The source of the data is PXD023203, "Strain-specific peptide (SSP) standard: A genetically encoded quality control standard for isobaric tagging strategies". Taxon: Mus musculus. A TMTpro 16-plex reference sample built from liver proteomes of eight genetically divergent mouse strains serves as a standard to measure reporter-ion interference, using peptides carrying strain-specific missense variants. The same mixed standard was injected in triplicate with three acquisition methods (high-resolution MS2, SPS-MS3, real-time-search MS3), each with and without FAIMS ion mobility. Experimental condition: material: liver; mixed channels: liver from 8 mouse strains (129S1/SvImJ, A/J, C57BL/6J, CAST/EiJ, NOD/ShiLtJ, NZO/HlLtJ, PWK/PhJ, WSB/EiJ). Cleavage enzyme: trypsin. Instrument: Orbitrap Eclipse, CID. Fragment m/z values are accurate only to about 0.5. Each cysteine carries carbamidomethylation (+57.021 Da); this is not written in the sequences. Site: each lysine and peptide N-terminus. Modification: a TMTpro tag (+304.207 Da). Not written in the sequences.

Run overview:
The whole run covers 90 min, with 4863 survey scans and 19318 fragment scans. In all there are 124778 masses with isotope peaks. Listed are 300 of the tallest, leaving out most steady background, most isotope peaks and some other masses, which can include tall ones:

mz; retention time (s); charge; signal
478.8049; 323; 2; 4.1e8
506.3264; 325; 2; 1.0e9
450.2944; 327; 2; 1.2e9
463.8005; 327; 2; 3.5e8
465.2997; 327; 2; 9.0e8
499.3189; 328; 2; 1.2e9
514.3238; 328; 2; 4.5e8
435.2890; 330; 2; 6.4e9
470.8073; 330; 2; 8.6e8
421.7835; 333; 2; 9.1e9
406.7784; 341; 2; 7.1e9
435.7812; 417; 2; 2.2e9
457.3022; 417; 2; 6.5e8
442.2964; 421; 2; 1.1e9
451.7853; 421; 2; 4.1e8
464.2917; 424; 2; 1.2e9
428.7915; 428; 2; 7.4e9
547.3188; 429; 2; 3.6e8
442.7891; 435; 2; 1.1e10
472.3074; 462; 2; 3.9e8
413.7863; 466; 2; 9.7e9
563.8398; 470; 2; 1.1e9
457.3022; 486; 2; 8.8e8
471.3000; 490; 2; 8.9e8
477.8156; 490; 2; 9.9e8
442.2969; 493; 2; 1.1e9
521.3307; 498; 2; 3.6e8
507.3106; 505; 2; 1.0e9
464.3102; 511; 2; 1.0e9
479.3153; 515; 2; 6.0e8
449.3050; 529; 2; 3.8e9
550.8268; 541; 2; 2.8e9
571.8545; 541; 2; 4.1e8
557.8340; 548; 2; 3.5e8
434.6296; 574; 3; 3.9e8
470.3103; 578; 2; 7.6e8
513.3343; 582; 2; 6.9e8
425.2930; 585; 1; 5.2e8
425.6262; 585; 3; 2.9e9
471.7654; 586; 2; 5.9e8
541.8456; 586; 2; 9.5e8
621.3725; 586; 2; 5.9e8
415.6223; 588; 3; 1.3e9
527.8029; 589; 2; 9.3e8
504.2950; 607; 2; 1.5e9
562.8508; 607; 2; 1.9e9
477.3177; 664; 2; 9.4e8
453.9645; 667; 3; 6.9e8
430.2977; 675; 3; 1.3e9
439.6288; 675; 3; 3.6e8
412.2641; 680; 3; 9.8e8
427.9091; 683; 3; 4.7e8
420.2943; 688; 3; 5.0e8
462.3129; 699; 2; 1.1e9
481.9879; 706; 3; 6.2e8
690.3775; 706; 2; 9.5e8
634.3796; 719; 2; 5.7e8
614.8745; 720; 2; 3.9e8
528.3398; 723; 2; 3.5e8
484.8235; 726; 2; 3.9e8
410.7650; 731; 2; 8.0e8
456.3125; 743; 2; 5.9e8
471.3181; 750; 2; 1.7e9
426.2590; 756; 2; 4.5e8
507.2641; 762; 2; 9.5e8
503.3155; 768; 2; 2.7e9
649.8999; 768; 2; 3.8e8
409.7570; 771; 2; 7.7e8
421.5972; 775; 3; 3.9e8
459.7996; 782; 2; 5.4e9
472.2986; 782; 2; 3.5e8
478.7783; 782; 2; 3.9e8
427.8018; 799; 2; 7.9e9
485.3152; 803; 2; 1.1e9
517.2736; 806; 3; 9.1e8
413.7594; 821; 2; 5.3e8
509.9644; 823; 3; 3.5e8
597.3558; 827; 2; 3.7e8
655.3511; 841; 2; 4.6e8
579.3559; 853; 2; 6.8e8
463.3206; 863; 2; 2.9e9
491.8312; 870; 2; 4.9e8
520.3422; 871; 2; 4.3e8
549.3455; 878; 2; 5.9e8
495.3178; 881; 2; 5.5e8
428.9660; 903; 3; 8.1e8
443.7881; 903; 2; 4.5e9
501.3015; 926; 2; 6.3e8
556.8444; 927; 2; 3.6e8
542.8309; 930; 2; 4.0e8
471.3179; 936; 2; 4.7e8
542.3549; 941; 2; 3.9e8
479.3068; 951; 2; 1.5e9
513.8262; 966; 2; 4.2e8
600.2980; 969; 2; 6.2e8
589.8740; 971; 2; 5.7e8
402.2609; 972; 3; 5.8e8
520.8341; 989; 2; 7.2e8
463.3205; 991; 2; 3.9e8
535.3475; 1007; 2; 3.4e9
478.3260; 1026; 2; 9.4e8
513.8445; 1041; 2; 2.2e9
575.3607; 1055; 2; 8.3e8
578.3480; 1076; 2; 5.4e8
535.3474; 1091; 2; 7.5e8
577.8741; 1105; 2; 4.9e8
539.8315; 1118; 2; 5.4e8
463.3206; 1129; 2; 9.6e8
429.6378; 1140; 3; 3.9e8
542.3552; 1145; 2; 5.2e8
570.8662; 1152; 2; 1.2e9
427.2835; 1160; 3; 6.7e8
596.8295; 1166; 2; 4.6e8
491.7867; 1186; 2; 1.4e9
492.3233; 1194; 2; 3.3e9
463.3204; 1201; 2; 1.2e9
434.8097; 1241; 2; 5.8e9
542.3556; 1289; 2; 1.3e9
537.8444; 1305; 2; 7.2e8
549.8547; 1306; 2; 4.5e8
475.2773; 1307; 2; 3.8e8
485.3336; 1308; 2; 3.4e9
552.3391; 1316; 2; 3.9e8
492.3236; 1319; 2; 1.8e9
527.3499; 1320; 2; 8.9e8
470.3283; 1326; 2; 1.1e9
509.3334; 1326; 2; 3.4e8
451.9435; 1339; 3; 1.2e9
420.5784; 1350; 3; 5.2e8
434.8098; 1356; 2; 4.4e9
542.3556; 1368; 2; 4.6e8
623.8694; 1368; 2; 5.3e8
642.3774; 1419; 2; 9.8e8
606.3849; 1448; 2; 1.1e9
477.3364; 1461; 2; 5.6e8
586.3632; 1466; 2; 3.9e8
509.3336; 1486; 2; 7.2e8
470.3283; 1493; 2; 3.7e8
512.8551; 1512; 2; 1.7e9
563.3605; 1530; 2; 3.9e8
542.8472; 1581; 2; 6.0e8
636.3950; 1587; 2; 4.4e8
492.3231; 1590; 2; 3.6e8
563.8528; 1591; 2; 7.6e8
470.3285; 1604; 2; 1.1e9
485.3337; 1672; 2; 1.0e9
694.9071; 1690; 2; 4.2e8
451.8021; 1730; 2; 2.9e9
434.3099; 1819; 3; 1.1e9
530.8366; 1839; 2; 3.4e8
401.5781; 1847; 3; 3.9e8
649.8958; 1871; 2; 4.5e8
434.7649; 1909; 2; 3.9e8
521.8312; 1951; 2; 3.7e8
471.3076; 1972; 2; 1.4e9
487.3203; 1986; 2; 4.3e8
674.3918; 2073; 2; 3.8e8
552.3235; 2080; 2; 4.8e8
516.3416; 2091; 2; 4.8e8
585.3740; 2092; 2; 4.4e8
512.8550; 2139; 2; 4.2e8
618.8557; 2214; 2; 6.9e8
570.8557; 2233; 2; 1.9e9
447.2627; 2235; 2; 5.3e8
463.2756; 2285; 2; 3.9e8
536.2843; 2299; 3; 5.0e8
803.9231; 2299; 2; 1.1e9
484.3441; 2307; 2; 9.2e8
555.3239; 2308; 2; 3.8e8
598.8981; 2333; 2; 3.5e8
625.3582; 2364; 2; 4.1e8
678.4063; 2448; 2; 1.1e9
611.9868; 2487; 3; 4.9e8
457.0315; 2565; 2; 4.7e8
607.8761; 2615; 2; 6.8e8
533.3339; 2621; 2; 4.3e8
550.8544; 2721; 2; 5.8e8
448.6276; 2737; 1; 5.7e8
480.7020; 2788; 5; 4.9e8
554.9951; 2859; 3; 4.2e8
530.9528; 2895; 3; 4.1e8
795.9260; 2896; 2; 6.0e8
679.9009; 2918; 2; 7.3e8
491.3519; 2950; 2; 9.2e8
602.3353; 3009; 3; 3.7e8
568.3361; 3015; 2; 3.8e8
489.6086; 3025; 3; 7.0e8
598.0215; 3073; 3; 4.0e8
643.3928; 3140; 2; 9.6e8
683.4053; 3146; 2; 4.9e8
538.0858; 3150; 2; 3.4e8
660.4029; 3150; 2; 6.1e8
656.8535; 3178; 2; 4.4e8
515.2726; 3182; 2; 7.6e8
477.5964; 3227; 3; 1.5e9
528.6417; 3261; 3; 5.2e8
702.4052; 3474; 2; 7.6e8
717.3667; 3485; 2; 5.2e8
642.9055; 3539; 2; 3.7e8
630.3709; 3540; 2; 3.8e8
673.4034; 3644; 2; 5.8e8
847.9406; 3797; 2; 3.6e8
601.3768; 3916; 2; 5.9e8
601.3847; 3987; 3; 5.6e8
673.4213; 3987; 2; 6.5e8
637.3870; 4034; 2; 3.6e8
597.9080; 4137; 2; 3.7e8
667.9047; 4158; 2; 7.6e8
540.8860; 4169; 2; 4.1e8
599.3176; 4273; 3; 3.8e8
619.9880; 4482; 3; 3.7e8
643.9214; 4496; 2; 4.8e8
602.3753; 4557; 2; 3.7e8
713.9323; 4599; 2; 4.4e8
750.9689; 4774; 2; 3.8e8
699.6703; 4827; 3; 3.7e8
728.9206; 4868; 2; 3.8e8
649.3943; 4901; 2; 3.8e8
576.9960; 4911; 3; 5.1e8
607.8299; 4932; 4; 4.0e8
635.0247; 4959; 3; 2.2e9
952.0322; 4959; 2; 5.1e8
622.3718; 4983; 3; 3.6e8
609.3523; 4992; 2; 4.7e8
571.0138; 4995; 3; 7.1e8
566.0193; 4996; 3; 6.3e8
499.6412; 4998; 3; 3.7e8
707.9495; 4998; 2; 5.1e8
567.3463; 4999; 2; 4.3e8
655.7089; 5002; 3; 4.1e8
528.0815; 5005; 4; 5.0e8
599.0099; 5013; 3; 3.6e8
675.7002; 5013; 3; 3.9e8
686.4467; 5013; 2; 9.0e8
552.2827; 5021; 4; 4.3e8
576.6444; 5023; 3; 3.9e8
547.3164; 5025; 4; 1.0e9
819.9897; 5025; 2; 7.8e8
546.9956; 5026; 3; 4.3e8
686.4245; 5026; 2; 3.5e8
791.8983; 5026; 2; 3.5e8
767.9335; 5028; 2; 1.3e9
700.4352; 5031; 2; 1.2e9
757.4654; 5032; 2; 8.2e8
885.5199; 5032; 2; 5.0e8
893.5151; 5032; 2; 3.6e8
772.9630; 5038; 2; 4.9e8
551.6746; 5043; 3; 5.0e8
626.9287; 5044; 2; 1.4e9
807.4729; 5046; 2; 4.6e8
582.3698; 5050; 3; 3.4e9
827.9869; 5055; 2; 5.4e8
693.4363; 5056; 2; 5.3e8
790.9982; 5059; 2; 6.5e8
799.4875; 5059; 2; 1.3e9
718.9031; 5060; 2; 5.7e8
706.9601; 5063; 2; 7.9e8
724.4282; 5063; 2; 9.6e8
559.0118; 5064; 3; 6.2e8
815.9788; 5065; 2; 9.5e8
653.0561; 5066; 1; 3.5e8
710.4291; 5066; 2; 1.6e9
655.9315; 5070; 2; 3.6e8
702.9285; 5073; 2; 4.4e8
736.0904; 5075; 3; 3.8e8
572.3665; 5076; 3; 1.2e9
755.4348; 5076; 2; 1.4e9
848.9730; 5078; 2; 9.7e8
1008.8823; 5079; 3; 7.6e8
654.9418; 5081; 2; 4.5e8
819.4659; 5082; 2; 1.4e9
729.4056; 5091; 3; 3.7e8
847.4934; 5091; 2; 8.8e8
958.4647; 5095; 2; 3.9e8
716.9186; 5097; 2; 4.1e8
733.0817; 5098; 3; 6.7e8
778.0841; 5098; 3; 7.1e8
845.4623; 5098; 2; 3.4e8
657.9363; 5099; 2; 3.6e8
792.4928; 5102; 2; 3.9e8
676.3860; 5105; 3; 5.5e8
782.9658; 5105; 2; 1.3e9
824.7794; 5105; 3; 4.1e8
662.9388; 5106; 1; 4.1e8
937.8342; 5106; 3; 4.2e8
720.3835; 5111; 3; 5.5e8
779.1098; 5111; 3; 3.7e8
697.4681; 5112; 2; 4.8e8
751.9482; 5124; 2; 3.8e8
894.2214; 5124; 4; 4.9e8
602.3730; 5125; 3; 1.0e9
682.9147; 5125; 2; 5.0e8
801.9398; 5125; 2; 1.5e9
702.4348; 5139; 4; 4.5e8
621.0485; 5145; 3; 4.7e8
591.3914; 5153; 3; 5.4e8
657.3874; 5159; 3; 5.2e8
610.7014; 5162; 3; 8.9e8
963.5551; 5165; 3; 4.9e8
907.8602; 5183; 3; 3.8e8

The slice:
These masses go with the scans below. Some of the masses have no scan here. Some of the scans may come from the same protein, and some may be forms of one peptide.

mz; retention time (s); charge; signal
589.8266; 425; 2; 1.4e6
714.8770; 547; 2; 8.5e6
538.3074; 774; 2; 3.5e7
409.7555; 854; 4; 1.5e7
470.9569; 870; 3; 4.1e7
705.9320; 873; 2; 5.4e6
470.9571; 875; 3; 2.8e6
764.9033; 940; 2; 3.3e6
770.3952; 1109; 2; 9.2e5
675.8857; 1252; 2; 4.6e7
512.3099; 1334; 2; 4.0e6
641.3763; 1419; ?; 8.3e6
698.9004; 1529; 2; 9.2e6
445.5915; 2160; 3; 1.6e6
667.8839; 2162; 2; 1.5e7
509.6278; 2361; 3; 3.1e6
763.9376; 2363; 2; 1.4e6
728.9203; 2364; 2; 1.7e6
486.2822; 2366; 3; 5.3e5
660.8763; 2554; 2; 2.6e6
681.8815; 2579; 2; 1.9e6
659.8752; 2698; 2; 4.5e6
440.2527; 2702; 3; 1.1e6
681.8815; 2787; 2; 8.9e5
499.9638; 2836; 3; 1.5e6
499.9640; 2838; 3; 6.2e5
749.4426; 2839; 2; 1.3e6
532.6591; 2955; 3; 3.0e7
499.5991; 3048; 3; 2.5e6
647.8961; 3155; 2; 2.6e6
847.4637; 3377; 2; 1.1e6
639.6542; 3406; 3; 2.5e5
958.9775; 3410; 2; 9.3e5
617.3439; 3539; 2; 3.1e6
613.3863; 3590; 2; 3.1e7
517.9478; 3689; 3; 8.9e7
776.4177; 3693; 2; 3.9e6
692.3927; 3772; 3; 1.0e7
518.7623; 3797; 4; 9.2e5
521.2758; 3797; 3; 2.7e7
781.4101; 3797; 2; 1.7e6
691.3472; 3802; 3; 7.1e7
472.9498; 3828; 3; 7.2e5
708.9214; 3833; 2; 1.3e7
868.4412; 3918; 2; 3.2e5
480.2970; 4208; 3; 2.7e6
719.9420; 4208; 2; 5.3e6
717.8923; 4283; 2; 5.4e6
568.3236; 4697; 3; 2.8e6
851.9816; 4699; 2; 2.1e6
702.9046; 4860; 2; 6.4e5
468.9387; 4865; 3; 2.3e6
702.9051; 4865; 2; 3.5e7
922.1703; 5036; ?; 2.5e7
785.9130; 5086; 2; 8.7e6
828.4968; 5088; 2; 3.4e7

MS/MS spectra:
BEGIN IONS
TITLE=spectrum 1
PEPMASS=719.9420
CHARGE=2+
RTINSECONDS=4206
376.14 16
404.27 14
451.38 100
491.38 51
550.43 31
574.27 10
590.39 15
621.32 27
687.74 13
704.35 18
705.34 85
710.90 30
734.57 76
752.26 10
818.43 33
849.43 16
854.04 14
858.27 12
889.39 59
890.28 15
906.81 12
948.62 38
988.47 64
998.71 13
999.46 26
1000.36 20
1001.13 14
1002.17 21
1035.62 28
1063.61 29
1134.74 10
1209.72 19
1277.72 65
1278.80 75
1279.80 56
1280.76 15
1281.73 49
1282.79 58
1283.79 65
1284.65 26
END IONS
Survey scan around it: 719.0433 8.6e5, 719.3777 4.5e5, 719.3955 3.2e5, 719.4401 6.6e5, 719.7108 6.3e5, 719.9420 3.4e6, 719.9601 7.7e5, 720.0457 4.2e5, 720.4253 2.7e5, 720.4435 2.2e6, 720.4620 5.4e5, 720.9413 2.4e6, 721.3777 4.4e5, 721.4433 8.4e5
Annotation: y1 = 451.38, b4 = 705.34, y4 = 734.57, b7 = 988.47, b6 = 889.39, b2 = 491.38, y6 = 948.62, b5 = 818.43, y2 = 550.43, precursor-H2O++ = 710.90, y7 = 1063.61, y3 = 621.32, y5 = 849.43, b1 = 376.14, b3 = 590.39, b6 isotope = 890.28
Peptide: ADVDLAVK 0.99
From: Aldehyde dehydrogenase X, mitochondrial (Aldh1b1, Q9CZS1)

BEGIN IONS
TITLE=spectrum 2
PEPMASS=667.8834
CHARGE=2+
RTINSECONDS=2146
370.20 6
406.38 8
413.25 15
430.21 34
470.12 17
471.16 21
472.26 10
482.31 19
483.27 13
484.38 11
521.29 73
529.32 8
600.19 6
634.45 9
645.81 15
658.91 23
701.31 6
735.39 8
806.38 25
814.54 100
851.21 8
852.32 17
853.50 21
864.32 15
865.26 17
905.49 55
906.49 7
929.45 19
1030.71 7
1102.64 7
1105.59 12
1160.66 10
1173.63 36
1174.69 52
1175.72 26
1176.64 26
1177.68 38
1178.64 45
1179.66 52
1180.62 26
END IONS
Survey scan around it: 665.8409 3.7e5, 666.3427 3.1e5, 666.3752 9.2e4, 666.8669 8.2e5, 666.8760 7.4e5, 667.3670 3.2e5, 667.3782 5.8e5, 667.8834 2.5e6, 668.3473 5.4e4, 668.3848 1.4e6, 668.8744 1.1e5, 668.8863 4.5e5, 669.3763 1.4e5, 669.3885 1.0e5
Annotation: y8 = 814.54, b2 = 521.29, b6 = 905.49, y4 = 430.21, b5 = 806.38, precursor-H2O++ = 658.91, y9 = 929.45, y4-NH3 = 413.25, b9 = 1160.66, b3 = 634.45, b1 = 406.38, y5 = 529.32, b4 = 735.39, b6 isotope = 906.49, y7 = 701.31, y6 = 600.19
Peptide: TDLTAVPASR 0.99
From: Isovaleryl-CoA dehydrogenase, mitochondrial (Ivd, Q9JHI5)

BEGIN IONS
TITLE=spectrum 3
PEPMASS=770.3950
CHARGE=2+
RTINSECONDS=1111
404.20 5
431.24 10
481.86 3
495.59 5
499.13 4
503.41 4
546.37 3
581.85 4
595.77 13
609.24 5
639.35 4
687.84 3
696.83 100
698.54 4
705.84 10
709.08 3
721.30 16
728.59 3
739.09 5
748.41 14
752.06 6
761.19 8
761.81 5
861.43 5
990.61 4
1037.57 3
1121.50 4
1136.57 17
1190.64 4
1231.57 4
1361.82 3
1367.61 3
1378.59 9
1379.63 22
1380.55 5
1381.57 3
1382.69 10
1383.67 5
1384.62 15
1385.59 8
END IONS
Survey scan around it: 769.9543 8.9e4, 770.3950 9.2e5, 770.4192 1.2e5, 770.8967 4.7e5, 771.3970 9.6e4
Annotation: b10++ = 696.83, y10 = 1136.57, b8++ = 595.77, y4-H2O or b5++ = 431.24, precursor-H2O++ = 761.19, b1 = 404.20, b5 = 861.43, b8 = 1190.64, b6 = 990.61, b2 = 503.41, y9 = 1037.57, b4-H2O = 728.59
Peptide: VVSRDETVSDE 0.99
From: Cytochrome P450 3A13 (Cyp3a13, Q64464)

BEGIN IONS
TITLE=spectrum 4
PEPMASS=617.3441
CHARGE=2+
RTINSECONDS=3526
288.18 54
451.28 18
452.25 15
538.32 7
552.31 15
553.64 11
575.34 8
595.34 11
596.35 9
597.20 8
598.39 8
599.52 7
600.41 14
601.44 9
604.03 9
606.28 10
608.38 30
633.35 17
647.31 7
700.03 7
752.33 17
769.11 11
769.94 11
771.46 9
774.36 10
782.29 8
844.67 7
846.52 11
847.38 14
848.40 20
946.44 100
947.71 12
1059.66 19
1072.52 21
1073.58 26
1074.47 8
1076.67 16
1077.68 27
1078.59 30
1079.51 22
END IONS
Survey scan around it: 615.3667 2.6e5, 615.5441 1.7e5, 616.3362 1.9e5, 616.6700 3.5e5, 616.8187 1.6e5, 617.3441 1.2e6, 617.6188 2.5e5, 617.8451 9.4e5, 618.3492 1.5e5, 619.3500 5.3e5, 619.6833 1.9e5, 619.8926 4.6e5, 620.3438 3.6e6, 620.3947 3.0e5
Annotation: b5 = 946.44, y2 = 288.18, precursor-H2O++ = 608.38, b6 = 1059.66, b1 = 452.25, y6 = 782.29
Peptide: FTTYEIR 0.40 or something else 0.60

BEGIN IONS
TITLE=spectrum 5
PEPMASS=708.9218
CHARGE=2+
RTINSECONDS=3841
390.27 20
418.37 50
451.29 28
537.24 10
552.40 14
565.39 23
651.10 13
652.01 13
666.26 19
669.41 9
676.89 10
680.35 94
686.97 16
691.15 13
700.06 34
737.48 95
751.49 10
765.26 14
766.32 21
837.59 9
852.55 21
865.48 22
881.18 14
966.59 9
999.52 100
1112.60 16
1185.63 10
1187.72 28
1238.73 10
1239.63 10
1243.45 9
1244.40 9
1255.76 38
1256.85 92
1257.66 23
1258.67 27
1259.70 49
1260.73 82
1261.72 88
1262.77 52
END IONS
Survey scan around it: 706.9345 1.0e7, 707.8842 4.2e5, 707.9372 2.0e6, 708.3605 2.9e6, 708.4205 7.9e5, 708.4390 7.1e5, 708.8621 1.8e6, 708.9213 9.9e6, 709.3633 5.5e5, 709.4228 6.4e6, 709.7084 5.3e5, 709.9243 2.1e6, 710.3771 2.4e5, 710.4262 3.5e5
Annotation: y6 = 999.52, y4 = 737.48, b3 = 680.35, b1 = 418.37, precursor-H2O++ = 700.06, y1 = 451.29, b2 = 565.39, b5 = 865.48, y5 = 852.55, a1 = 390.27, y2 = 552.40, a2 = 537.24, b4 = 751.49, b6 = 966.59
Peptide: IFDANTK 0.90

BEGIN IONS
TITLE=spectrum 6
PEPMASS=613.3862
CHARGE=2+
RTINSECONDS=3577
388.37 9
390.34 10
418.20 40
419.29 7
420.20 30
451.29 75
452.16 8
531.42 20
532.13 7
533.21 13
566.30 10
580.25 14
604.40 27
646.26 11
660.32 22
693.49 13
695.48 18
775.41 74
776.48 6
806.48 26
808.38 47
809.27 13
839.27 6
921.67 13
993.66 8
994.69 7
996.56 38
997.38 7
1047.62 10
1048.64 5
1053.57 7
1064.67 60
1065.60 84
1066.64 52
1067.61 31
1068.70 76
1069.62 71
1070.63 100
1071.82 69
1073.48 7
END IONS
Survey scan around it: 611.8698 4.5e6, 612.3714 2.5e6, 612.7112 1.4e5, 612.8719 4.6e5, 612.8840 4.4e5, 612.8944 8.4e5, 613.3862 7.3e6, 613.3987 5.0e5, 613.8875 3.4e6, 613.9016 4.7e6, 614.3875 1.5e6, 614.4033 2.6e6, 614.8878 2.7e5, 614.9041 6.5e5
Annotation: y6 = 808.38, b1 = 418.20, precursor-H2O++ = 604.40, b2 = 531.42, y5 = 695.48, y6 isotope = 809.27, a1 = 390.34, y4 = 532.13
Peptide: LLYLPFR 0.70 or something else 0.30
From: Prostatic acid phosphatase (Acp3, Q8CE08), if the peptide is right

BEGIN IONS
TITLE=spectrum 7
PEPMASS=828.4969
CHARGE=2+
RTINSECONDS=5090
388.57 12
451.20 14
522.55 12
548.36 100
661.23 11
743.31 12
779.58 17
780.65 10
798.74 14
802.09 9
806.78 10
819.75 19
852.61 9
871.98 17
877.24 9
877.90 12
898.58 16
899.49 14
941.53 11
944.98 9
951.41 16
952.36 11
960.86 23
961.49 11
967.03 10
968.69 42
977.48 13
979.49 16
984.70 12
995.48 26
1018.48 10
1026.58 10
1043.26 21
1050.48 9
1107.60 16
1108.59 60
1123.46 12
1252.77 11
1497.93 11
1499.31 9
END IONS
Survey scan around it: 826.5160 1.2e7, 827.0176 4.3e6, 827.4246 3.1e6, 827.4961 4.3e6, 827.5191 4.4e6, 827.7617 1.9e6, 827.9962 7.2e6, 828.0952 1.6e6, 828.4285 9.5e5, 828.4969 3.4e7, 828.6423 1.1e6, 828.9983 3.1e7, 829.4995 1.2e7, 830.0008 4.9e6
Annotation: y2 = 548.36, b7 = 1108.59, b6 = 995.48, precursor-H2O++ = 819.75, b4 = 779.58, y1 = 451.20, b6-H2O = 977.48, y7 = 1123.46, y8 = 1252.77, y3 = 661.23, b4 isotope = 780.65
Peptide: VEFVSELPK 0.99
From: Acyl-coenzyme A synthetase ACSM1, mitochondrial (Acsm1, Q91VA0)

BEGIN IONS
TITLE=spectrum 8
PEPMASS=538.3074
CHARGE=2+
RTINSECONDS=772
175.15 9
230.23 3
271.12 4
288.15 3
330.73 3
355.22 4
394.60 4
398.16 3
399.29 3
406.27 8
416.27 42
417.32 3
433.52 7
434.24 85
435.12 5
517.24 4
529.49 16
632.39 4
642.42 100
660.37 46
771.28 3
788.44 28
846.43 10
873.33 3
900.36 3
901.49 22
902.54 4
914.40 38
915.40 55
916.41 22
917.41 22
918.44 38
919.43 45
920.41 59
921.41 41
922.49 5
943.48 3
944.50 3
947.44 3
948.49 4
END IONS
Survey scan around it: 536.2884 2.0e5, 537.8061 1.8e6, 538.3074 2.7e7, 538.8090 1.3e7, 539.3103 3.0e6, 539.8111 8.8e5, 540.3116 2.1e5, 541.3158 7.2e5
Annotation: y6 = 642.42, b1 = 434.24, b3 = 660.37, y4 = 416.27, b5 = 788.44, b6 = 901.49, precursor-H2O++ = 529.49, y1 = 175.15, a1 = 406.27, b1 isotope = 435.12, y2-NH3 = 271.12, b6 isotope = 902.54, a3 = 632.39, y2 = 288.15, y4-NH3 = 399.29, y4 isotope = 417.32
Peptide: EPEAGLR 0.50 or EPEALGR 0.15 or something else 0.35
Two adjacent residues could be the other way round.

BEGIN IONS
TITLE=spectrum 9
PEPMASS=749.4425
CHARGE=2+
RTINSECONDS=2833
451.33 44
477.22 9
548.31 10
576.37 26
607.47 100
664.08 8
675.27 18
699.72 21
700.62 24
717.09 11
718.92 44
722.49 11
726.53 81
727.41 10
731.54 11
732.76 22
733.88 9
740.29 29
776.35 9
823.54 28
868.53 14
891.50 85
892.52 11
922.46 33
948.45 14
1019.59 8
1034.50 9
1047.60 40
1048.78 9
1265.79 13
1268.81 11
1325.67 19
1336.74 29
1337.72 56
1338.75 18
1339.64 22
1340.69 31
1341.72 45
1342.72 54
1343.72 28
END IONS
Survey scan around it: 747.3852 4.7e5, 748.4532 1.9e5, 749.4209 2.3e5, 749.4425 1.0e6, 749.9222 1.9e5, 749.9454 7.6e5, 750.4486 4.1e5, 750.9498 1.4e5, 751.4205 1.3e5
Annotation: y3 = 607.47, b6 = 891.50, y1 = 451.33, b8 = 1047.60, y6 = 922.46, precursor-H2O++ = 740.29, y5 = 823.54, b3 = 576.37, b7 = 948.45, y4 = 722.49, b6 isotope = 892.52, a3 = 548.31, b2 = 477.22, b8 isotope = 1048.78, b5 = 776.35, a8 = 1019.59
Peptide: S[+27.9949]GVVTDGVK 0.85 or something else 0.15
From: Electron transfer flavoprotein subunit beta (Etfb, Q9DCW4)

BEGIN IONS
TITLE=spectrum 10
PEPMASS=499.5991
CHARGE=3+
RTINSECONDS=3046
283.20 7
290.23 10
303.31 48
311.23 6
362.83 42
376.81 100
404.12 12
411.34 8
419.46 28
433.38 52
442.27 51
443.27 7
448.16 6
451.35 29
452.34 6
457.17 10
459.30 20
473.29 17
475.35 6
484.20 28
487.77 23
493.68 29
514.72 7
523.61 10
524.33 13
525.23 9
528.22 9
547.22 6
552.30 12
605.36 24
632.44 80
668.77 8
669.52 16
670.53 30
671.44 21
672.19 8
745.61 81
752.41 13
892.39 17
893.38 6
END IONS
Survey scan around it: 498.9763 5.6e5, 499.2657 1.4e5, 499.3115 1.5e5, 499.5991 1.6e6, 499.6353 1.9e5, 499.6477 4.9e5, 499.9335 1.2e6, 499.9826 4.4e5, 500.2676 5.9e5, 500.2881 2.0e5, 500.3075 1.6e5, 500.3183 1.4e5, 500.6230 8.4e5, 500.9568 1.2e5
Annotation: b3++ = 376.81, y6 = 745.61, y5 = 632.44, b4++ = 433.38, b1 = 442.27, b2++ = 303.31, precursor-H2O+++ = 493.68, b2 = 605.36, y7 = 892.39, b3 = 752.41, y3 = 404.12, y2 = 290.23, y8++ = 528.22, b1 isotope = 443.27, b6++ = 547.22, y7 isotope = 893.38
Peptide: HYFIEVNS[+27.9949]R 0.85 or something else 0.15
From: Pyruvate carboxylase, mitochondrial (Pc, Q05920)

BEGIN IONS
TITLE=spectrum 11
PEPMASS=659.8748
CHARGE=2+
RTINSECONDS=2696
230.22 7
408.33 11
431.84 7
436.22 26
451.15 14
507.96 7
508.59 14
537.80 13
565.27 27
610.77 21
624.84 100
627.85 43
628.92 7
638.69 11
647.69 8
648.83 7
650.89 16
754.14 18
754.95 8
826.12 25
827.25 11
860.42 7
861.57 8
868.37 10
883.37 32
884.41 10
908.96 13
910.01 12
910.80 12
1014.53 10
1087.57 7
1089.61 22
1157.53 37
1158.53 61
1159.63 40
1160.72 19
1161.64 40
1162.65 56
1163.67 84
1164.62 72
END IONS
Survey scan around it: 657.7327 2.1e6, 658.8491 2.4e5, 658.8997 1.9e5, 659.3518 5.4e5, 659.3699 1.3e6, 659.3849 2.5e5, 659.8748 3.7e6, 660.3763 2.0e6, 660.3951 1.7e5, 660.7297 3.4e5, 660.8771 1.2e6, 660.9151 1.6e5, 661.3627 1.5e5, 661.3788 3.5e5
Annotation: y7 = 883.37, y3 = 565.27, b1 = 436.22, y6 = 826.12, b5 = 754.14, precursor-H2O++ = 650.89, y1 = 451.15, y6 isotope = 827.25, a1 = 408.33, b7 = 868.37, y7 isotope = 884.41, b5 isotope = 754.95, y2 = 507.96
Peptide: MGGGFGGK 0.99
From: Xanthine dehydrogenase/oxidase (Xdh, Q00519)

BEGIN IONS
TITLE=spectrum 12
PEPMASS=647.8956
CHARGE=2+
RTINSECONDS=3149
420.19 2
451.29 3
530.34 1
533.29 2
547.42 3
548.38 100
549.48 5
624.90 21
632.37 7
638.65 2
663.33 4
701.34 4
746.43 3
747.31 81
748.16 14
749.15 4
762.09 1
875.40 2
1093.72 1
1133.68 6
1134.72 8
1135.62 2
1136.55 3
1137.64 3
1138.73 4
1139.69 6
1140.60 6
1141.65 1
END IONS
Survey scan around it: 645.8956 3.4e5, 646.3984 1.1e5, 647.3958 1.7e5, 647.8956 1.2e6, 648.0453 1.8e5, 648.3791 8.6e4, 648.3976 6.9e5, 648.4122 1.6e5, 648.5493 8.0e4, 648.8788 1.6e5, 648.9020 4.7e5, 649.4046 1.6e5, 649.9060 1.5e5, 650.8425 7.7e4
Annotation: nothing assigned
Peptide: no peptide assigned

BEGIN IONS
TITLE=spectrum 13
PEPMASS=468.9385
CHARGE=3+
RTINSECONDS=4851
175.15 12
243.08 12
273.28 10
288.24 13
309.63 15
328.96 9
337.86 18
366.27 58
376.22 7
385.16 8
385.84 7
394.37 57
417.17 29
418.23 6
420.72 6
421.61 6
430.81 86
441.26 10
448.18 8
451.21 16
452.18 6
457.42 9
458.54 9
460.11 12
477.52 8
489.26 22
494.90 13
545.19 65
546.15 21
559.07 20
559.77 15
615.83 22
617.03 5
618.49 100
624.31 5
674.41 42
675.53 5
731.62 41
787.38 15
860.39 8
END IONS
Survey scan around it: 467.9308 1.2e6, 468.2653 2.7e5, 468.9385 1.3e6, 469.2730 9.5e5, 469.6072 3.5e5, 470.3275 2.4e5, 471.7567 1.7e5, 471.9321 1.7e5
Annotation: b3 = 618.49, b5++ = 430.81, y4 = 545.19, b4++ = 366.27, y6++ = 394.37, y5 = 674.41, b4 = 731.62, y3 = 417.17, b8++ = 615.83, b2 = 489.26, y4 isotope = 546.15, y5++ = 337.86, b7++ = 559.77, y6 = 787.38, b6++ = 494.90, y2 = 288.24, y1 = 175.15, y4++ = 273.28, b5 = 860.39, y6-H2O++ = 385.16, b1 = 376.22, y3 isotope = 418.23, y5 isotope = 675.53
Peptide: ALELEQELR 0.99
From: Alanine aminotransferase 1 (Gpt, Q8QZR5)

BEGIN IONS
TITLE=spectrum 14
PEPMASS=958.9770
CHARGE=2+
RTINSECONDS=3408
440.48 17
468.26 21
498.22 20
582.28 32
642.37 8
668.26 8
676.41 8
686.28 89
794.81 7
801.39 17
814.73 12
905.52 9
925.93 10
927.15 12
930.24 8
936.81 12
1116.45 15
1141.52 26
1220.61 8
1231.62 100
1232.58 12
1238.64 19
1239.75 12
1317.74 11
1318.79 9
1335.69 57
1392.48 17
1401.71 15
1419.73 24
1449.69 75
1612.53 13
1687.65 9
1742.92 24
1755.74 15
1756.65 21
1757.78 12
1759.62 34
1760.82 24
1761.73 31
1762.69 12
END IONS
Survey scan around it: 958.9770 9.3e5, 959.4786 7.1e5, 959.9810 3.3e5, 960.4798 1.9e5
Annotation: b9 = 1231.62, y6 = 686.28, y14 = 1449.69, y12 = 1335.69, b3 = 582.28, y10 = 1141.52, b14 = 1742.92, b11 = 1419.73, b1 = 468.26, y4 = 498.22, y11 = 1238.64, y7 = 801.39, b11-H2O = 1401.71, b8 = 1116.45, y11 isotope = 1239.75, b9 isotope = 1232.58, y12++ or y6-H2O = 668.26, y11-H2O = 1220.61
Peptide: YGGPPPGWDSTPPER 0.99
From: APOBEC1 complementation factor (A1cf, Q5YD48)

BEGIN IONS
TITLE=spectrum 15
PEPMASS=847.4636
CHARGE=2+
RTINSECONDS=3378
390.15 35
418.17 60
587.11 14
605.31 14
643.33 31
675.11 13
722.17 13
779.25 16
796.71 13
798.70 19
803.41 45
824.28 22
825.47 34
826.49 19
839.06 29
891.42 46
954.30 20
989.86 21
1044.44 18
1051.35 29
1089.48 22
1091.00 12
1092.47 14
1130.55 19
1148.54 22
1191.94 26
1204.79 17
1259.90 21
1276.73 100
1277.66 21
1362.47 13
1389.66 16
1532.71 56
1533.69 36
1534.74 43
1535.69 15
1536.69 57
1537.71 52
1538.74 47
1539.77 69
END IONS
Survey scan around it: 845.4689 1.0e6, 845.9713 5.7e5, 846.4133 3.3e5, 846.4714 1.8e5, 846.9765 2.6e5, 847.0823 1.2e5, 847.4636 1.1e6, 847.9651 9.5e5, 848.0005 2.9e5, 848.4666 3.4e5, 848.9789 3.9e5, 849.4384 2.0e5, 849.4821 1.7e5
Annotation: y11 = 1276.73, b1 = 418.17, y8 = 891.42, b4 = 803.41, a1 = 390.15, y10 = 1148.54, y11 isotope = 1277.66, y10-H2O = 1130.55, b10-NH3 = 1389.66, a7 = 1092.47, b3 = 675.11
Peptide: IQT[+27.9949]QPGYANTLR 0.40 or something else 0.60
From: Solute carrier family 25 member 3 (Slc25a3, Q8VEM8), if the peptide is right

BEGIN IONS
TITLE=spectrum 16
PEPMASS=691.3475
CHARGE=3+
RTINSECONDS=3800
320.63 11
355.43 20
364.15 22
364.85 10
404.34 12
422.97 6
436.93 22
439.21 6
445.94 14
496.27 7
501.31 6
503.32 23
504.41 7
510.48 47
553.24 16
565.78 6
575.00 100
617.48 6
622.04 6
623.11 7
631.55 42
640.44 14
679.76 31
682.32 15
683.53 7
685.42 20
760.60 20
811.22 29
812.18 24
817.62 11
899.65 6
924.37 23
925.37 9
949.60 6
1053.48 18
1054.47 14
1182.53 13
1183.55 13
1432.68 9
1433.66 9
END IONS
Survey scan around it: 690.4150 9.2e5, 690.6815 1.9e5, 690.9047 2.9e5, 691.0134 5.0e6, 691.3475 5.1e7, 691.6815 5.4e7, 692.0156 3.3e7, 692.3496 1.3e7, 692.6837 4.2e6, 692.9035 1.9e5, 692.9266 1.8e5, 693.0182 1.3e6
Annotation: b7++ = 575.00, b6++ = 510.48, b8++ = 631.55, y6 = 811.22, b2 = 503.32, y7 = 924.37, b5-H2O++ = 436.93, b4++ = 364.15, precursor-H2O+++ = 685.42, b10++ = 760.60, y8 = 1053.48, y4 = 553.24, y5 = 682.32, b5++ = 445.94, b3 = 640.44, y8 isotope = 1054.47, y9 = 1182.53, b1 = 404.34, b11++ = 817.62, b3++ = 320.63, y11 isotope = 1433.66, y7 isotope = 925.37, y11 = 1432.68, b2 isotope = 504.41, y3 = 439.21, b7-H2O++ = 565.78, b13++ = 949.60
Peptide: VVHSYEELEENYTR 0.99
From: Pyruvate carboxylase, mitochondrial (Pc, Q05920)

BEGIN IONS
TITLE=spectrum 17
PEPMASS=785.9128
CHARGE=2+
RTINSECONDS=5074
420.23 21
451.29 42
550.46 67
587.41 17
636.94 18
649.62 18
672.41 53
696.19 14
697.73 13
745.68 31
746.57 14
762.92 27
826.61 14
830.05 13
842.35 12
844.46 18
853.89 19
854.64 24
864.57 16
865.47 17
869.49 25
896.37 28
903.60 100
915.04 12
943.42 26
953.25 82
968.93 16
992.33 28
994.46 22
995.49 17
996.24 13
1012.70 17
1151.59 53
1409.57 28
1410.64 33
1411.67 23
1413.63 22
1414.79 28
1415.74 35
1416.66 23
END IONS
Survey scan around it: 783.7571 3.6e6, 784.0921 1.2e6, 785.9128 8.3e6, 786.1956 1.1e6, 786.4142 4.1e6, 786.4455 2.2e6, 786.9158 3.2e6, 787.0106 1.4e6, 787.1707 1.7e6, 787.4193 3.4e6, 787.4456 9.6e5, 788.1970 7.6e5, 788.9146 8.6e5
Annotation: nothing assigned
Peptide: unknown

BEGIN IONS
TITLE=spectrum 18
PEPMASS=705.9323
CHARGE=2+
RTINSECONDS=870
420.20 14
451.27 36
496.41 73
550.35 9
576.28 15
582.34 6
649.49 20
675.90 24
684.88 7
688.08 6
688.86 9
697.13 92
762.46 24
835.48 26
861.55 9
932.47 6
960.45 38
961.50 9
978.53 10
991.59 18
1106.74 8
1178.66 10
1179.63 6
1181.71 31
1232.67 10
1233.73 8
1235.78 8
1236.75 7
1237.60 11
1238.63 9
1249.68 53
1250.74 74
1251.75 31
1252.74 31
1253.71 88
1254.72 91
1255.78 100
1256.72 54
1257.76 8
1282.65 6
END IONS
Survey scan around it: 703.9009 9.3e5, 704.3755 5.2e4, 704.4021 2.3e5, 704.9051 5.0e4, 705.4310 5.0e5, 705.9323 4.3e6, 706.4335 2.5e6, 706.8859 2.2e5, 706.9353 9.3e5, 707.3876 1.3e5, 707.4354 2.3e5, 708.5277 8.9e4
Annotation: precursor-H2O++ = 697.13, y6++ = 496.41, b6 = 960.45, y1 = 451.27, y5 = 835.48, b4 = 762.46, y3 = 649.49, y6 = 991.59, b2 = 576.28, b1 = 420.20, b6 isotope = 961.50, b5 = 861.55, y2 = 550.35, a6 = 932.47
Peptide: DRGEVVK 0.95
From: Acyl-coenzyme A synthetase ACSM1, mitochondrial (Acsm1, Q91VA0)

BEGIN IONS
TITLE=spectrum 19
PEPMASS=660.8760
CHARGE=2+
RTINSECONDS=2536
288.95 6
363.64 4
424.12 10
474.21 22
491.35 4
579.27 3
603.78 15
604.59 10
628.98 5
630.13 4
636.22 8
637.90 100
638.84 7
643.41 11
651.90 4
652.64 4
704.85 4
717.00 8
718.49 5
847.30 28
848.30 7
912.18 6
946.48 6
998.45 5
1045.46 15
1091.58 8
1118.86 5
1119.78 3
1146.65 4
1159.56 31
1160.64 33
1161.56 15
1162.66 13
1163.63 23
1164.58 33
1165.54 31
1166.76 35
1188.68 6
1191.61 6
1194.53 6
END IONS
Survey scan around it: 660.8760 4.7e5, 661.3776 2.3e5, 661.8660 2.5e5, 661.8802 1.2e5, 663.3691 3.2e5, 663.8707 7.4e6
Annotation: b5 = 847.30, y4 = 474.21, b7 = 1045.46, b5 isotope = 848.30, b6 = 946.48, b4 = 718.49, b8 = 1146.65, precursor-H2O++ = 651.90, b2 = 491.35
Peptide: S[+27.9949]AINEVVTR 0.85 or something else 0.15
From: Large ribosomal subunit protein eL31 (Rpl31, P62900)

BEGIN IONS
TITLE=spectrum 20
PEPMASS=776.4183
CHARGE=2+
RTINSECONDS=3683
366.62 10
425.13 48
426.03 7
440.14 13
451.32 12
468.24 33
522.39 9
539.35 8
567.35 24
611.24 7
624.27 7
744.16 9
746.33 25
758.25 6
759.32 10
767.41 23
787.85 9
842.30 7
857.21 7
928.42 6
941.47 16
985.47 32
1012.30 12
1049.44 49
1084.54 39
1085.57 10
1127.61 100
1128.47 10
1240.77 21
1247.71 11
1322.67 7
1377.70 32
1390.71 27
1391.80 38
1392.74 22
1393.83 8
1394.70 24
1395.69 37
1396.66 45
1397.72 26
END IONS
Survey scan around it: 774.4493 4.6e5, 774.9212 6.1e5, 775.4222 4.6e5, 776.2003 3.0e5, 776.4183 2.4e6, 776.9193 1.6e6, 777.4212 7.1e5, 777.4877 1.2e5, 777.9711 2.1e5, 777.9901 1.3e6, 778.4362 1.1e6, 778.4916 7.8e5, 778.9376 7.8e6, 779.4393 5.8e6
Annotation: b8 = 1127.61, y3 = 425.13, y10 = 1084.54, b1 = 468.24, y9 = 985.47, b10 = 1377.70, b2 = 567.35, precursor-H2O++ = 767.41, b9 = 1240.77, b6 = 941.47, a1 = 440.14, b8 isotope = 1128.47, y10 isotope = 1085.57, a2 = 539.35, b3 = 624.27, b5 = 842.30, y5 = 611.24, y3 isotope = 426.03, y8 = 928.42
Peptide: YVGSMVADIHR 0.99
From: Fructose-1,6-bisphosphatase 1 (Fbp1, Q9QXD6)

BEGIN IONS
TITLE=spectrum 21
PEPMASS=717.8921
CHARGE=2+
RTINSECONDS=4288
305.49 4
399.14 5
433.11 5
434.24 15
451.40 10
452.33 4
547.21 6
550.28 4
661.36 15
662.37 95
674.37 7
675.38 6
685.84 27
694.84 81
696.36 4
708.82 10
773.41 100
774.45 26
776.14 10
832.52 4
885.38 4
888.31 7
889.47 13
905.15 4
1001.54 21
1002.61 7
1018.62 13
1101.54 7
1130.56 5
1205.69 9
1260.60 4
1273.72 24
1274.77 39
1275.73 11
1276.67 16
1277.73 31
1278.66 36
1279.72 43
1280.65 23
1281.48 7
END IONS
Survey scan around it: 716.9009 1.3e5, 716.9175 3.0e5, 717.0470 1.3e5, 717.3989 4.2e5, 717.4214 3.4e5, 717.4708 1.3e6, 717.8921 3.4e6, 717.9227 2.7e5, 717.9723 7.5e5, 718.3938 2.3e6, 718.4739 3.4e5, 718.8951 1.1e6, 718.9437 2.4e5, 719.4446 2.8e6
Annotation: y7 = 773.41, b3 = 662.37, y7 isotope = 774.45, y9 = 1001.54, b1 = 434.24, b6 = 889.47, b7 = 1018.62, precursor-H2O++ = 708.82, y8 = 888.31, y9 isotope = 1002.61, b2 = 547.21, b8-NH3 = 1130.56, y3-H2O = 399.14, b9 = 1260.60
Peptide: EIDGGLET[+27.9949]LR 0.85 or something else 0.15
From: Electron transfer flavoprotein subunit beta (Etfb, Q9DCW4)

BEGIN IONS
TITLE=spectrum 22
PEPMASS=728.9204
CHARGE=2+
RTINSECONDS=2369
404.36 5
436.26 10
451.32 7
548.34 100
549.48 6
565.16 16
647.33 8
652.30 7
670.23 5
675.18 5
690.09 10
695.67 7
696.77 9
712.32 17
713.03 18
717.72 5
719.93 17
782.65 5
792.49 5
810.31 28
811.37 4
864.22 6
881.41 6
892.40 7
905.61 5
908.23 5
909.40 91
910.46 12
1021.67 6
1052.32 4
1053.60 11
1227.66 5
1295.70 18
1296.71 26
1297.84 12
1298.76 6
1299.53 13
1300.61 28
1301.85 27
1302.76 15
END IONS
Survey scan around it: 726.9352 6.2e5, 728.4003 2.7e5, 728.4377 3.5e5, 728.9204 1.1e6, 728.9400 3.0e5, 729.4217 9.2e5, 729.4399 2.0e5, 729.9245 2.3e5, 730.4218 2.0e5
Annotation: y2 = 548.34, b6 = 909.40, b5 = 810.31, precursor-H2O++ = 719.93, b2 = 565.16, b6 isotope = 910.46, b1 = 436.26, y3 = 647.33, b3 = 652.30, y1 = 451.32, a6 = 881.41, y2 isotope = 549.48, y7 = 1021.67, b5-H2O = 792.49, b5 isotope = 811.37
Peptide: MESSAVPK 0.99
From: Splicing factor 3B subunit 2 (Sf3b2, Q3UJB0)

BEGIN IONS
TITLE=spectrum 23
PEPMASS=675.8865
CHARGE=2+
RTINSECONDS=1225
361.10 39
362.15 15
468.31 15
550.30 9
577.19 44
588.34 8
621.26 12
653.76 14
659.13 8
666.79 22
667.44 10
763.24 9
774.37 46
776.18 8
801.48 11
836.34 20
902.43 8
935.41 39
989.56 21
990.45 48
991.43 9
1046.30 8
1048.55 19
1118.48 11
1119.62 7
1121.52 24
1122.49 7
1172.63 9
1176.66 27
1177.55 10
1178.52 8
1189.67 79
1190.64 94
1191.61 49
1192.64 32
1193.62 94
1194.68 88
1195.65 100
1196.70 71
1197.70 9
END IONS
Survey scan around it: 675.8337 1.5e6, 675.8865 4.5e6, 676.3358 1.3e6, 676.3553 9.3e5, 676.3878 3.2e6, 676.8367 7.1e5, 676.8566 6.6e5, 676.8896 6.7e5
Annotation: b7 = 935.41, b9 = 1176.66, precursor-H2O++ = 666.79, y9 = 989.56, b6 = 836.34, b8 = 1048.55, b1 = 362.15, b4 = 621.26, y7 = 801.48, b9 isotope = 1177.55, b3 = 550.30, y8 = 902.43
Peptide: GSTASQVLQR 0.90
From: Solute carrier family 25 member 3 (Slc25a3, Q8VEM8)

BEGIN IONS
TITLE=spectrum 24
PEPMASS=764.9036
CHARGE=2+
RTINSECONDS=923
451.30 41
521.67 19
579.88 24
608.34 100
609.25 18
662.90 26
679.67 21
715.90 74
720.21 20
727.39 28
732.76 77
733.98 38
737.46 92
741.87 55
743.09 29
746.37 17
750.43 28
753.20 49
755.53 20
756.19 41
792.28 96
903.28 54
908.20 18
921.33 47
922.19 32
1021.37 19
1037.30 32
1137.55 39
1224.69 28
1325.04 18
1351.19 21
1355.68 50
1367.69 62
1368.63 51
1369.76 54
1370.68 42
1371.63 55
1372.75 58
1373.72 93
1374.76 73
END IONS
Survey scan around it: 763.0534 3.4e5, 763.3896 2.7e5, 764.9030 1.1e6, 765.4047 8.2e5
Annotation: b3 = 608.34, y4 = 792.28, b4 = 737.46, y5 = 921.33, y1 = 451.30, precursor-H2O++ = 756.19, y7 = 1137.55, y5 isotope = 922.19, b3 isotope = 609.25
Peptide: STDEPS[+27.9949]EK 0.90
From: Fructose-1,6-bisphosphatase 1 (Fbp1, Q9QXD6)

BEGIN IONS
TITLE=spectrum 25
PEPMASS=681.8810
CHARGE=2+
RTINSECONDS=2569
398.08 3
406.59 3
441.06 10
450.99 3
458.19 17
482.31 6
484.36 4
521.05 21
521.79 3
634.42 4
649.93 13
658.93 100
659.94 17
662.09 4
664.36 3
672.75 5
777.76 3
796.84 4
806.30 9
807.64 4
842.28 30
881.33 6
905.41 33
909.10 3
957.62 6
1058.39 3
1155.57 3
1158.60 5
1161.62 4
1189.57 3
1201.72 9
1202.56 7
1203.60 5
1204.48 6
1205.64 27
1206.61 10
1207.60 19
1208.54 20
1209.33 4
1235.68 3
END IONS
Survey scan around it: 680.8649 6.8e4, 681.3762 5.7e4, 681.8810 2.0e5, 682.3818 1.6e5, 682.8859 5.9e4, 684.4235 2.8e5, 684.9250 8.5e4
Against scan 2, this peptide measures about 28.00 Da heavier. Shared peaks include that scan's b2, b3, b5 and b6. Shifted by that mass: that scan's y4 to 458.19, y8 to 842.28.
Annotation: b6 = 905.41, y8 = 842.28, b2 = 521.05, y4 = 458.19, y4-NH3 = 441.06, b5 = 806.30, precursor-H2O++ = 672.75, b3 = 634.42
Peptide: TDLTAVPAS[+27.9949]R 0.85 or something else 0.15
From: Isovaleryl-CoA dehydrogenase, mitochondrial (Ivd, Q9JHI5)

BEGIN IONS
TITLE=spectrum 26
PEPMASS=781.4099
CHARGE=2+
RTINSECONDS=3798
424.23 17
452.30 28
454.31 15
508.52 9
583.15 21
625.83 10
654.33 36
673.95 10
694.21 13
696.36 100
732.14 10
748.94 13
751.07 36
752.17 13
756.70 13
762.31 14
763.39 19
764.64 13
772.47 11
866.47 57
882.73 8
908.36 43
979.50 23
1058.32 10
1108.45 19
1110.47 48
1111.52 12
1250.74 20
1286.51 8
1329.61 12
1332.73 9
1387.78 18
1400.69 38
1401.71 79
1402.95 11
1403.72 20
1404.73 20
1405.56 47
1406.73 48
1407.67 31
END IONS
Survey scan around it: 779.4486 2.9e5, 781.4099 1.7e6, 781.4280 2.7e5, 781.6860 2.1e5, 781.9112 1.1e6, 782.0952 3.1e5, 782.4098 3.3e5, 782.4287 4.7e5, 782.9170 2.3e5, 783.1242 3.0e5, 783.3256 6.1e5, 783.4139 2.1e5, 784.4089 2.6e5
Annotation: y6 = 696.36, b5 = 866.47, y10 = 1110.47, y8 = 908.36, b3 = 654.33, b1 = 452.30, y9 or b6 = 979.50, y5 or b2 = 583.15, b9 = 1250.74, b7 = 1108.45, b10 = 1387.78, a1 = 424.23, y4 = 454.31, y10 isotope = 1111.52, precursor-H2O++ = 772.47
Peptide: FMAPDIEAAHR 0.99
From: Histidine ammonia-lyase (Hal, P35492)

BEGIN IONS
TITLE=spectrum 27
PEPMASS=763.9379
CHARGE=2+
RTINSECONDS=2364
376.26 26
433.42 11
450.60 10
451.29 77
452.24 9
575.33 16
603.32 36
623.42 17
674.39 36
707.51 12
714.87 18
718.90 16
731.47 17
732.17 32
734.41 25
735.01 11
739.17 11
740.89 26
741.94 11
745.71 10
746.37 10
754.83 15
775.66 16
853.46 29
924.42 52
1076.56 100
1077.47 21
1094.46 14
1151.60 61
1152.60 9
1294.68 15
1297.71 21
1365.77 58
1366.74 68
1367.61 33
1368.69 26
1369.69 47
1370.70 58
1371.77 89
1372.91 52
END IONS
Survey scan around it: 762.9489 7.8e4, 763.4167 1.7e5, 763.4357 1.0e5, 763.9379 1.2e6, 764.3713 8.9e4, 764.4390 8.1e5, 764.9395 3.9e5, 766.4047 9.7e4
Annotation: b9 = 1076.56, y1 = 451.29, y9 = 1151.60, y6 = 924.42, b5 = 674.39, b4 = 603.32, y5 = 853.46, b1 = 376.26, y4-H2O = 734.41, b9 isotope = 1077.47, y3 = 623.42, a4 = 575.33, precursor-H2O++ = 754.83, y8 = 1094.46, b2 or y1-H2O = 433.42, y9 isotope = 1152.60, y1 isotope = 452.24
Peptide: AGGLATT[+27.9949]GDK 0.85 or something else 0.15
From: Fructose-1,6-bisphosphatase 1 (Fbp1, Q9QXD6)

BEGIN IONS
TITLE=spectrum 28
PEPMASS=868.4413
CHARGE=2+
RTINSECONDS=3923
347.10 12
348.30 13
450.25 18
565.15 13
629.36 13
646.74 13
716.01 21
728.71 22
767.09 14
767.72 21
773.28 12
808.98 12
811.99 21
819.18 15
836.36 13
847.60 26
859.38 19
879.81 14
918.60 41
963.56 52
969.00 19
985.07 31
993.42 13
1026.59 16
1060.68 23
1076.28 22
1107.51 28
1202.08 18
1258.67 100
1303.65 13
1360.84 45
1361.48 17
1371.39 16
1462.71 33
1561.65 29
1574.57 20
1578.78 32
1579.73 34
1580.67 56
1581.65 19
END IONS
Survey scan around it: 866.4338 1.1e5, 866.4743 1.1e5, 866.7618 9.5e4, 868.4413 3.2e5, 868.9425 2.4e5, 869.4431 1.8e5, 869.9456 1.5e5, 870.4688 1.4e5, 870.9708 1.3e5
Annotation: y11 = 1360.84, b10 = 1462.71, b11 = 1561.65, b7 = 1107.51, precursor-H2O++ = 859.38, y10 = 1303.65, y5 = 629.36, a1 = 348.30, b6 = 993.42
Peptide: AGPWNYNPEEVR 0.99
From: Type I iodothyronine deiodinase (Dio1, Q61153)

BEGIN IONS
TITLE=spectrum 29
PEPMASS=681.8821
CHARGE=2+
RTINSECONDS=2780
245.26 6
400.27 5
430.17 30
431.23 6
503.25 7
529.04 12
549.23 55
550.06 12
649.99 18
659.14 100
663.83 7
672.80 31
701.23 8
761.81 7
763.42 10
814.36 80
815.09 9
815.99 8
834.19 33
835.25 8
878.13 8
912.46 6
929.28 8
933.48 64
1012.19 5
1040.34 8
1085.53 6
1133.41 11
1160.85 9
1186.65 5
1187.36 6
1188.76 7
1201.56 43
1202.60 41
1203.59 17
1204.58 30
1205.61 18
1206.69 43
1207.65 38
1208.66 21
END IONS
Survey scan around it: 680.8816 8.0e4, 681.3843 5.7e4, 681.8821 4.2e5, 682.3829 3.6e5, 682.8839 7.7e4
Compared with scan 2, the neutral mass is about 28.00 Da heavier. The peaks in common include that scan's y4, y5, y7, y8 and y9. Moved by the same mass: that scan's b2 to 549.23, b4 to 763.42, b5 to 834.19, b6 to 933.48, b9 to 1188.76.
Annotation: y8 = 814.36, b6 = 933.48, b2 = 549.23, b5 = 834.19, precursor-H2O++ = 672.80, y4 = 430.17, b2 isotope = 550.06, y5 = 529.04, b4 = 763.42, y9 = 929.28, y7 = 701.23, b5 isotope = 835.25, b9 = 1188.76, y4 isotope = 431.23, y9-NH3 = 912.46
Peptide: T[+27.9949]DLTAVPASR 0.90
From: Isovaleryl-CoA dehydrogenase, mitochondrial (Ivd, Q9JHI5)

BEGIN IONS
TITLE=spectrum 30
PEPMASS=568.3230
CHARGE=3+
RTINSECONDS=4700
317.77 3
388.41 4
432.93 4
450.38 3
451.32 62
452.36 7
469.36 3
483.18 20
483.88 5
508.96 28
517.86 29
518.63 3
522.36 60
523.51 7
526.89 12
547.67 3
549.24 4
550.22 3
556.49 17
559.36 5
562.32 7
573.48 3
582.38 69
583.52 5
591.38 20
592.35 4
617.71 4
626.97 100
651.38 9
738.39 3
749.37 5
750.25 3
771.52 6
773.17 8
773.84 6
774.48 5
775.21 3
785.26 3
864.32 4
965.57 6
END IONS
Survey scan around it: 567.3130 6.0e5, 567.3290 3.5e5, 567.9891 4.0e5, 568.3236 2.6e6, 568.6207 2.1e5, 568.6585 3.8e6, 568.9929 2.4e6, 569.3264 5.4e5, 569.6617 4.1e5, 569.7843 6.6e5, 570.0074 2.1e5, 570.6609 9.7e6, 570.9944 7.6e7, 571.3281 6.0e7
Annotation: b9++ = 626.97, b8-H2O++ = 582.38, y1 = 451.32, y2 = 522.36, b7-H2O++ = 517.86, b8++ = 591.38, b6++ = 483.18, b7++ = 526.89, y3 = 651.38, y2 isotope = 523.51, y1 isotope = 452.36, b6 = 965.57, b4 = 749.37, b5++ = 432.93, b2 = 549.24, b4 isotope = 750.25, y4 = 738.39
Peptide: IMSIDTSEAK 0.99
From: Xanthine dehydrogenase/oxidase (Xdh, Q00519)

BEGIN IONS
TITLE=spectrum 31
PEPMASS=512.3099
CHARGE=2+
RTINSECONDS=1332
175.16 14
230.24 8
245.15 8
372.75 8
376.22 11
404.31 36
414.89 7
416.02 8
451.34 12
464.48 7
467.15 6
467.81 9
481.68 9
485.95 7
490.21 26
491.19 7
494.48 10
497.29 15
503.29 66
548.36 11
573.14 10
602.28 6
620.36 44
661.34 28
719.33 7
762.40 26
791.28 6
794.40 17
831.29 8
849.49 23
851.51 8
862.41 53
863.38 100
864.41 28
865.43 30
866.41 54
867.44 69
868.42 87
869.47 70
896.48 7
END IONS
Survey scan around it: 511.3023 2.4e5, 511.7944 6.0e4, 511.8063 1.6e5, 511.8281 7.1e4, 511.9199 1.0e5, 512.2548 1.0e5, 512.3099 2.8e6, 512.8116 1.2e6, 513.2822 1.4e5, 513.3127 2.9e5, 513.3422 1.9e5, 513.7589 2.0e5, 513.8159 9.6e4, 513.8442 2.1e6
Annotation: precursor-H2O++ = 503.29, y6 = 620.36, b1 = 404.31, b4 = 661.34, b5 = 762.40, b6 = 849.49, y1 = 175.16, b3 = 548.36, a1 = 376.22, y2-NH3 = 245.15, y6-H2O = 602.28
Peptide: VGSLTSR 0.95
From: Mucin-like protein 3 (Mucl3, Q3TNW5) (or a close relative)

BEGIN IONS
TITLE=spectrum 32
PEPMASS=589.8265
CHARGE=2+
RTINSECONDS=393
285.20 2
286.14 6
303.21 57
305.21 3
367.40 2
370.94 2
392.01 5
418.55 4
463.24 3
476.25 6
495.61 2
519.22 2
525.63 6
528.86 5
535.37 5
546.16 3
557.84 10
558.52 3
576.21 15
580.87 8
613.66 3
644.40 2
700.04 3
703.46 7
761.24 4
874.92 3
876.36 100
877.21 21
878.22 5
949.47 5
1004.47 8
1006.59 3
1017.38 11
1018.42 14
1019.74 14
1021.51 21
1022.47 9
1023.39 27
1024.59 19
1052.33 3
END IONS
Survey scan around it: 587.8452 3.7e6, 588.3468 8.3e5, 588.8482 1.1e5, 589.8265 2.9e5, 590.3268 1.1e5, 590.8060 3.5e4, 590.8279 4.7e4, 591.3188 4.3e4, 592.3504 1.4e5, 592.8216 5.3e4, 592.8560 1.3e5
Annotation: b6 = 876.36, y2 = 303.21, b6 isotope = 877.21, b3 = 576.21, precursor-H2O++ = 580.87, b7 = 1004.47, y2-NH3 = 286.14, b1 = 392.01, b5 = 761.24, b2 = 463.24, y4 = 546.16, y2-H2O = 285.20
Peptide: SAIGQDQR 0.99
From: APOBEC1 complementation factor (A1cf, Q5YD48)

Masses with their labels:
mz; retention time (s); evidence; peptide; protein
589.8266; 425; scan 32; SAIGQDQR; A1cf
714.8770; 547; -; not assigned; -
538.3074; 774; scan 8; EPEAGLR (uncertain); -
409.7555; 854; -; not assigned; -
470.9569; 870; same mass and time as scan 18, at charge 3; DRGEVVK; Acsm1
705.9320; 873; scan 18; DRGEVVK; Acsm1
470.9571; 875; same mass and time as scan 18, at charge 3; DRGEVVK; Acsm1
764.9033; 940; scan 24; STDEPS[+27.9949]EK; Fbp1
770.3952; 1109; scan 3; VVSRDETVSDE; Cyp3a13
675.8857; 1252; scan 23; GSTASQVLQR; Slc25a3
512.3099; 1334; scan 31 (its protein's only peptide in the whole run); VGSLTSR; Mucl3 (or a close relative) (rests on one peptide)
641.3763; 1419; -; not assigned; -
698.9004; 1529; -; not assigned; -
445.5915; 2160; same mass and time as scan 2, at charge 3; TDLTAVPASR; Ivd
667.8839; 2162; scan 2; TDLTAVPASR; Ivd
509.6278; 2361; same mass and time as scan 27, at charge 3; AGGLATT[+27.9949]GDK; Fbp1
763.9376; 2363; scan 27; AGGLATT[+27.9949]GDK; Fbp1
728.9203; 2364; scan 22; MESSAVPK; Sf3b2
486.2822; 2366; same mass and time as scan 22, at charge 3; MESSAVPK; Sf3b2
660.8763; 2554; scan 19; S[+27.9949]AINEVVTR; Rpl31
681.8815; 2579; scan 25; TDLTAVPAS[+27.9949]R; Ivd
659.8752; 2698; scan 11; MGGGFGGK; Xdh
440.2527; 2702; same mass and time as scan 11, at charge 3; MGGGFGGK; Xdh
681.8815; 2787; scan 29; T[+27.9949]DLTAVPASR; Ivd
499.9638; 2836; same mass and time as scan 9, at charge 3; S[+27.9949]GVVTDGVK; Etfb
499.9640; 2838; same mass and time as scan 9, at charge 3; S[+27.9949]GVVTDGVK; Etfb
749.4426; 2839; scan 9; S[+27.9949]GVVTDGVK; Etfb
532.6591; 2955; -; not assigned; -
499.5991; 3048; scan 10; HYFIEVNS[+27.9949]R; Pc
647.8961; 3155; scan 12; not assigned; -
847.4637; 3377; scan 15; IQT[+27.9949]QPGYANTLR (only a guess); Slc25a3, if the peptide is right
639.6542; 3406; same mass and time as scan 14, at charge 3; YGGPPPGWDSTPPER; A1cf
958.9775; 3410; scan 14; YGGPPPGWDSTPPER; A1cf
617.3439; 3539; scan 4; FTTYEIR (only a guess); -
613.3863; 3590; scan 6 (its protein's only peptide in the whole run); LLYLPFR (uncertain); Acp3, if the peptide is right (rests on one peptide)
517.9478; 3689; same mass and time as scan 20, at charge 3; YVGSMVADIHR; Fbp1
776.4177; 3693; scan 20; YVGSMVADIHR; Fbp1
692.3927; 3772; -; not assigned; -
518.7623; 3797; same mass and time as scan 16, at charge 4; VVHSYEELEENYTR; Pc
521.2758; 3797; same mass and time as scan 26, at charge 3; FMAPDIEAAHR; Hal
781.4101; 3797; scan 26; FMAPDIEAAHR; Hal
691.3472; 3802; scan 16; VVHSYEELEENYTR; Pc
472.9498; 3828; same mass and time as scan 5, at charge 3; IFDANTK; -
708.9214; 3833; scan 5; IFDANTK; -
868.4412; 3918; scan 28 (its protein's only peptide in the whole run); AGPWNYNPEEVR; Dio1 (rests on one peptide)
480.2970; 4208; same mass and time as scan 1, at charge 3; ADVDLAVK; Aldh1b1
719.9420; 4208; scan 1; ADVDLAVK; Aldh1b1
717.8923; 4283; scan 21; EIDGGLET[+27.9949]LR; Etfb
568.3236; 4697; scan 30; IMSIDTSEAK; Xdh
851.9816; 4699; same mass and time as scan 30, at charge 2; IMSIDTSEAK; Xdh
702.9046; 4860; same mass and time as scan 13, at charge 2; ALELEQELR; Gpt
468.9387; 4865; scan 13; ALELEQELR; Gpt
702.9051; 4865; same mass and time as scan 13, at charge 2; ALELEQELR; Gpt
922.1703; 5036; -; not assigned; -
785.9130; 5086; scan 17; not assigned; -
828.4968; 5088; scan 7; VEFVSELPK; Acsm1

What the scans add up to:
- Scans 7 and 18: 2 peptides of Acyl-coenzyme A synthetase ACSM1, mitochondrial (Acsm1, Q91VA0). These scans cover residues 502-508 and 546-554 of its 573 residues.
- Scans 9 and 21: 2 peptides of Electron transfer flavoprotein subunit beta (Etfb, Q9DCW4). These scans cover residues 27-35 and 165-174 of its 255 residues.
- Scans 10 and 16: 2 peptides of Pyruvate carboxylase, mitochondrial (Pc, Q05920). These scans cover residues 206-219 and 320-328 of its 1178 residues.
- Scans 11 and 30: 2 peptides of Xanthine dehydrogenase/oxidase (Xdh, Q00519). These scans cover residues 620-629 and 797-804 of its 1335 residues.
- Scans 14 and 32: 2 peptides of APOBEC1 complementation factor (A1cf, Q5YD48). These scans cover residues 40-54 and 469-476 of its 595 residues.
- Scans 20, 24 and 27: 3 peptides of Fructose-1,6-bisphosphatase 1 (Fbp1, Q9QXD6). These scans cover residues 144-151, 245-255 and 292-301 of its 338 residues.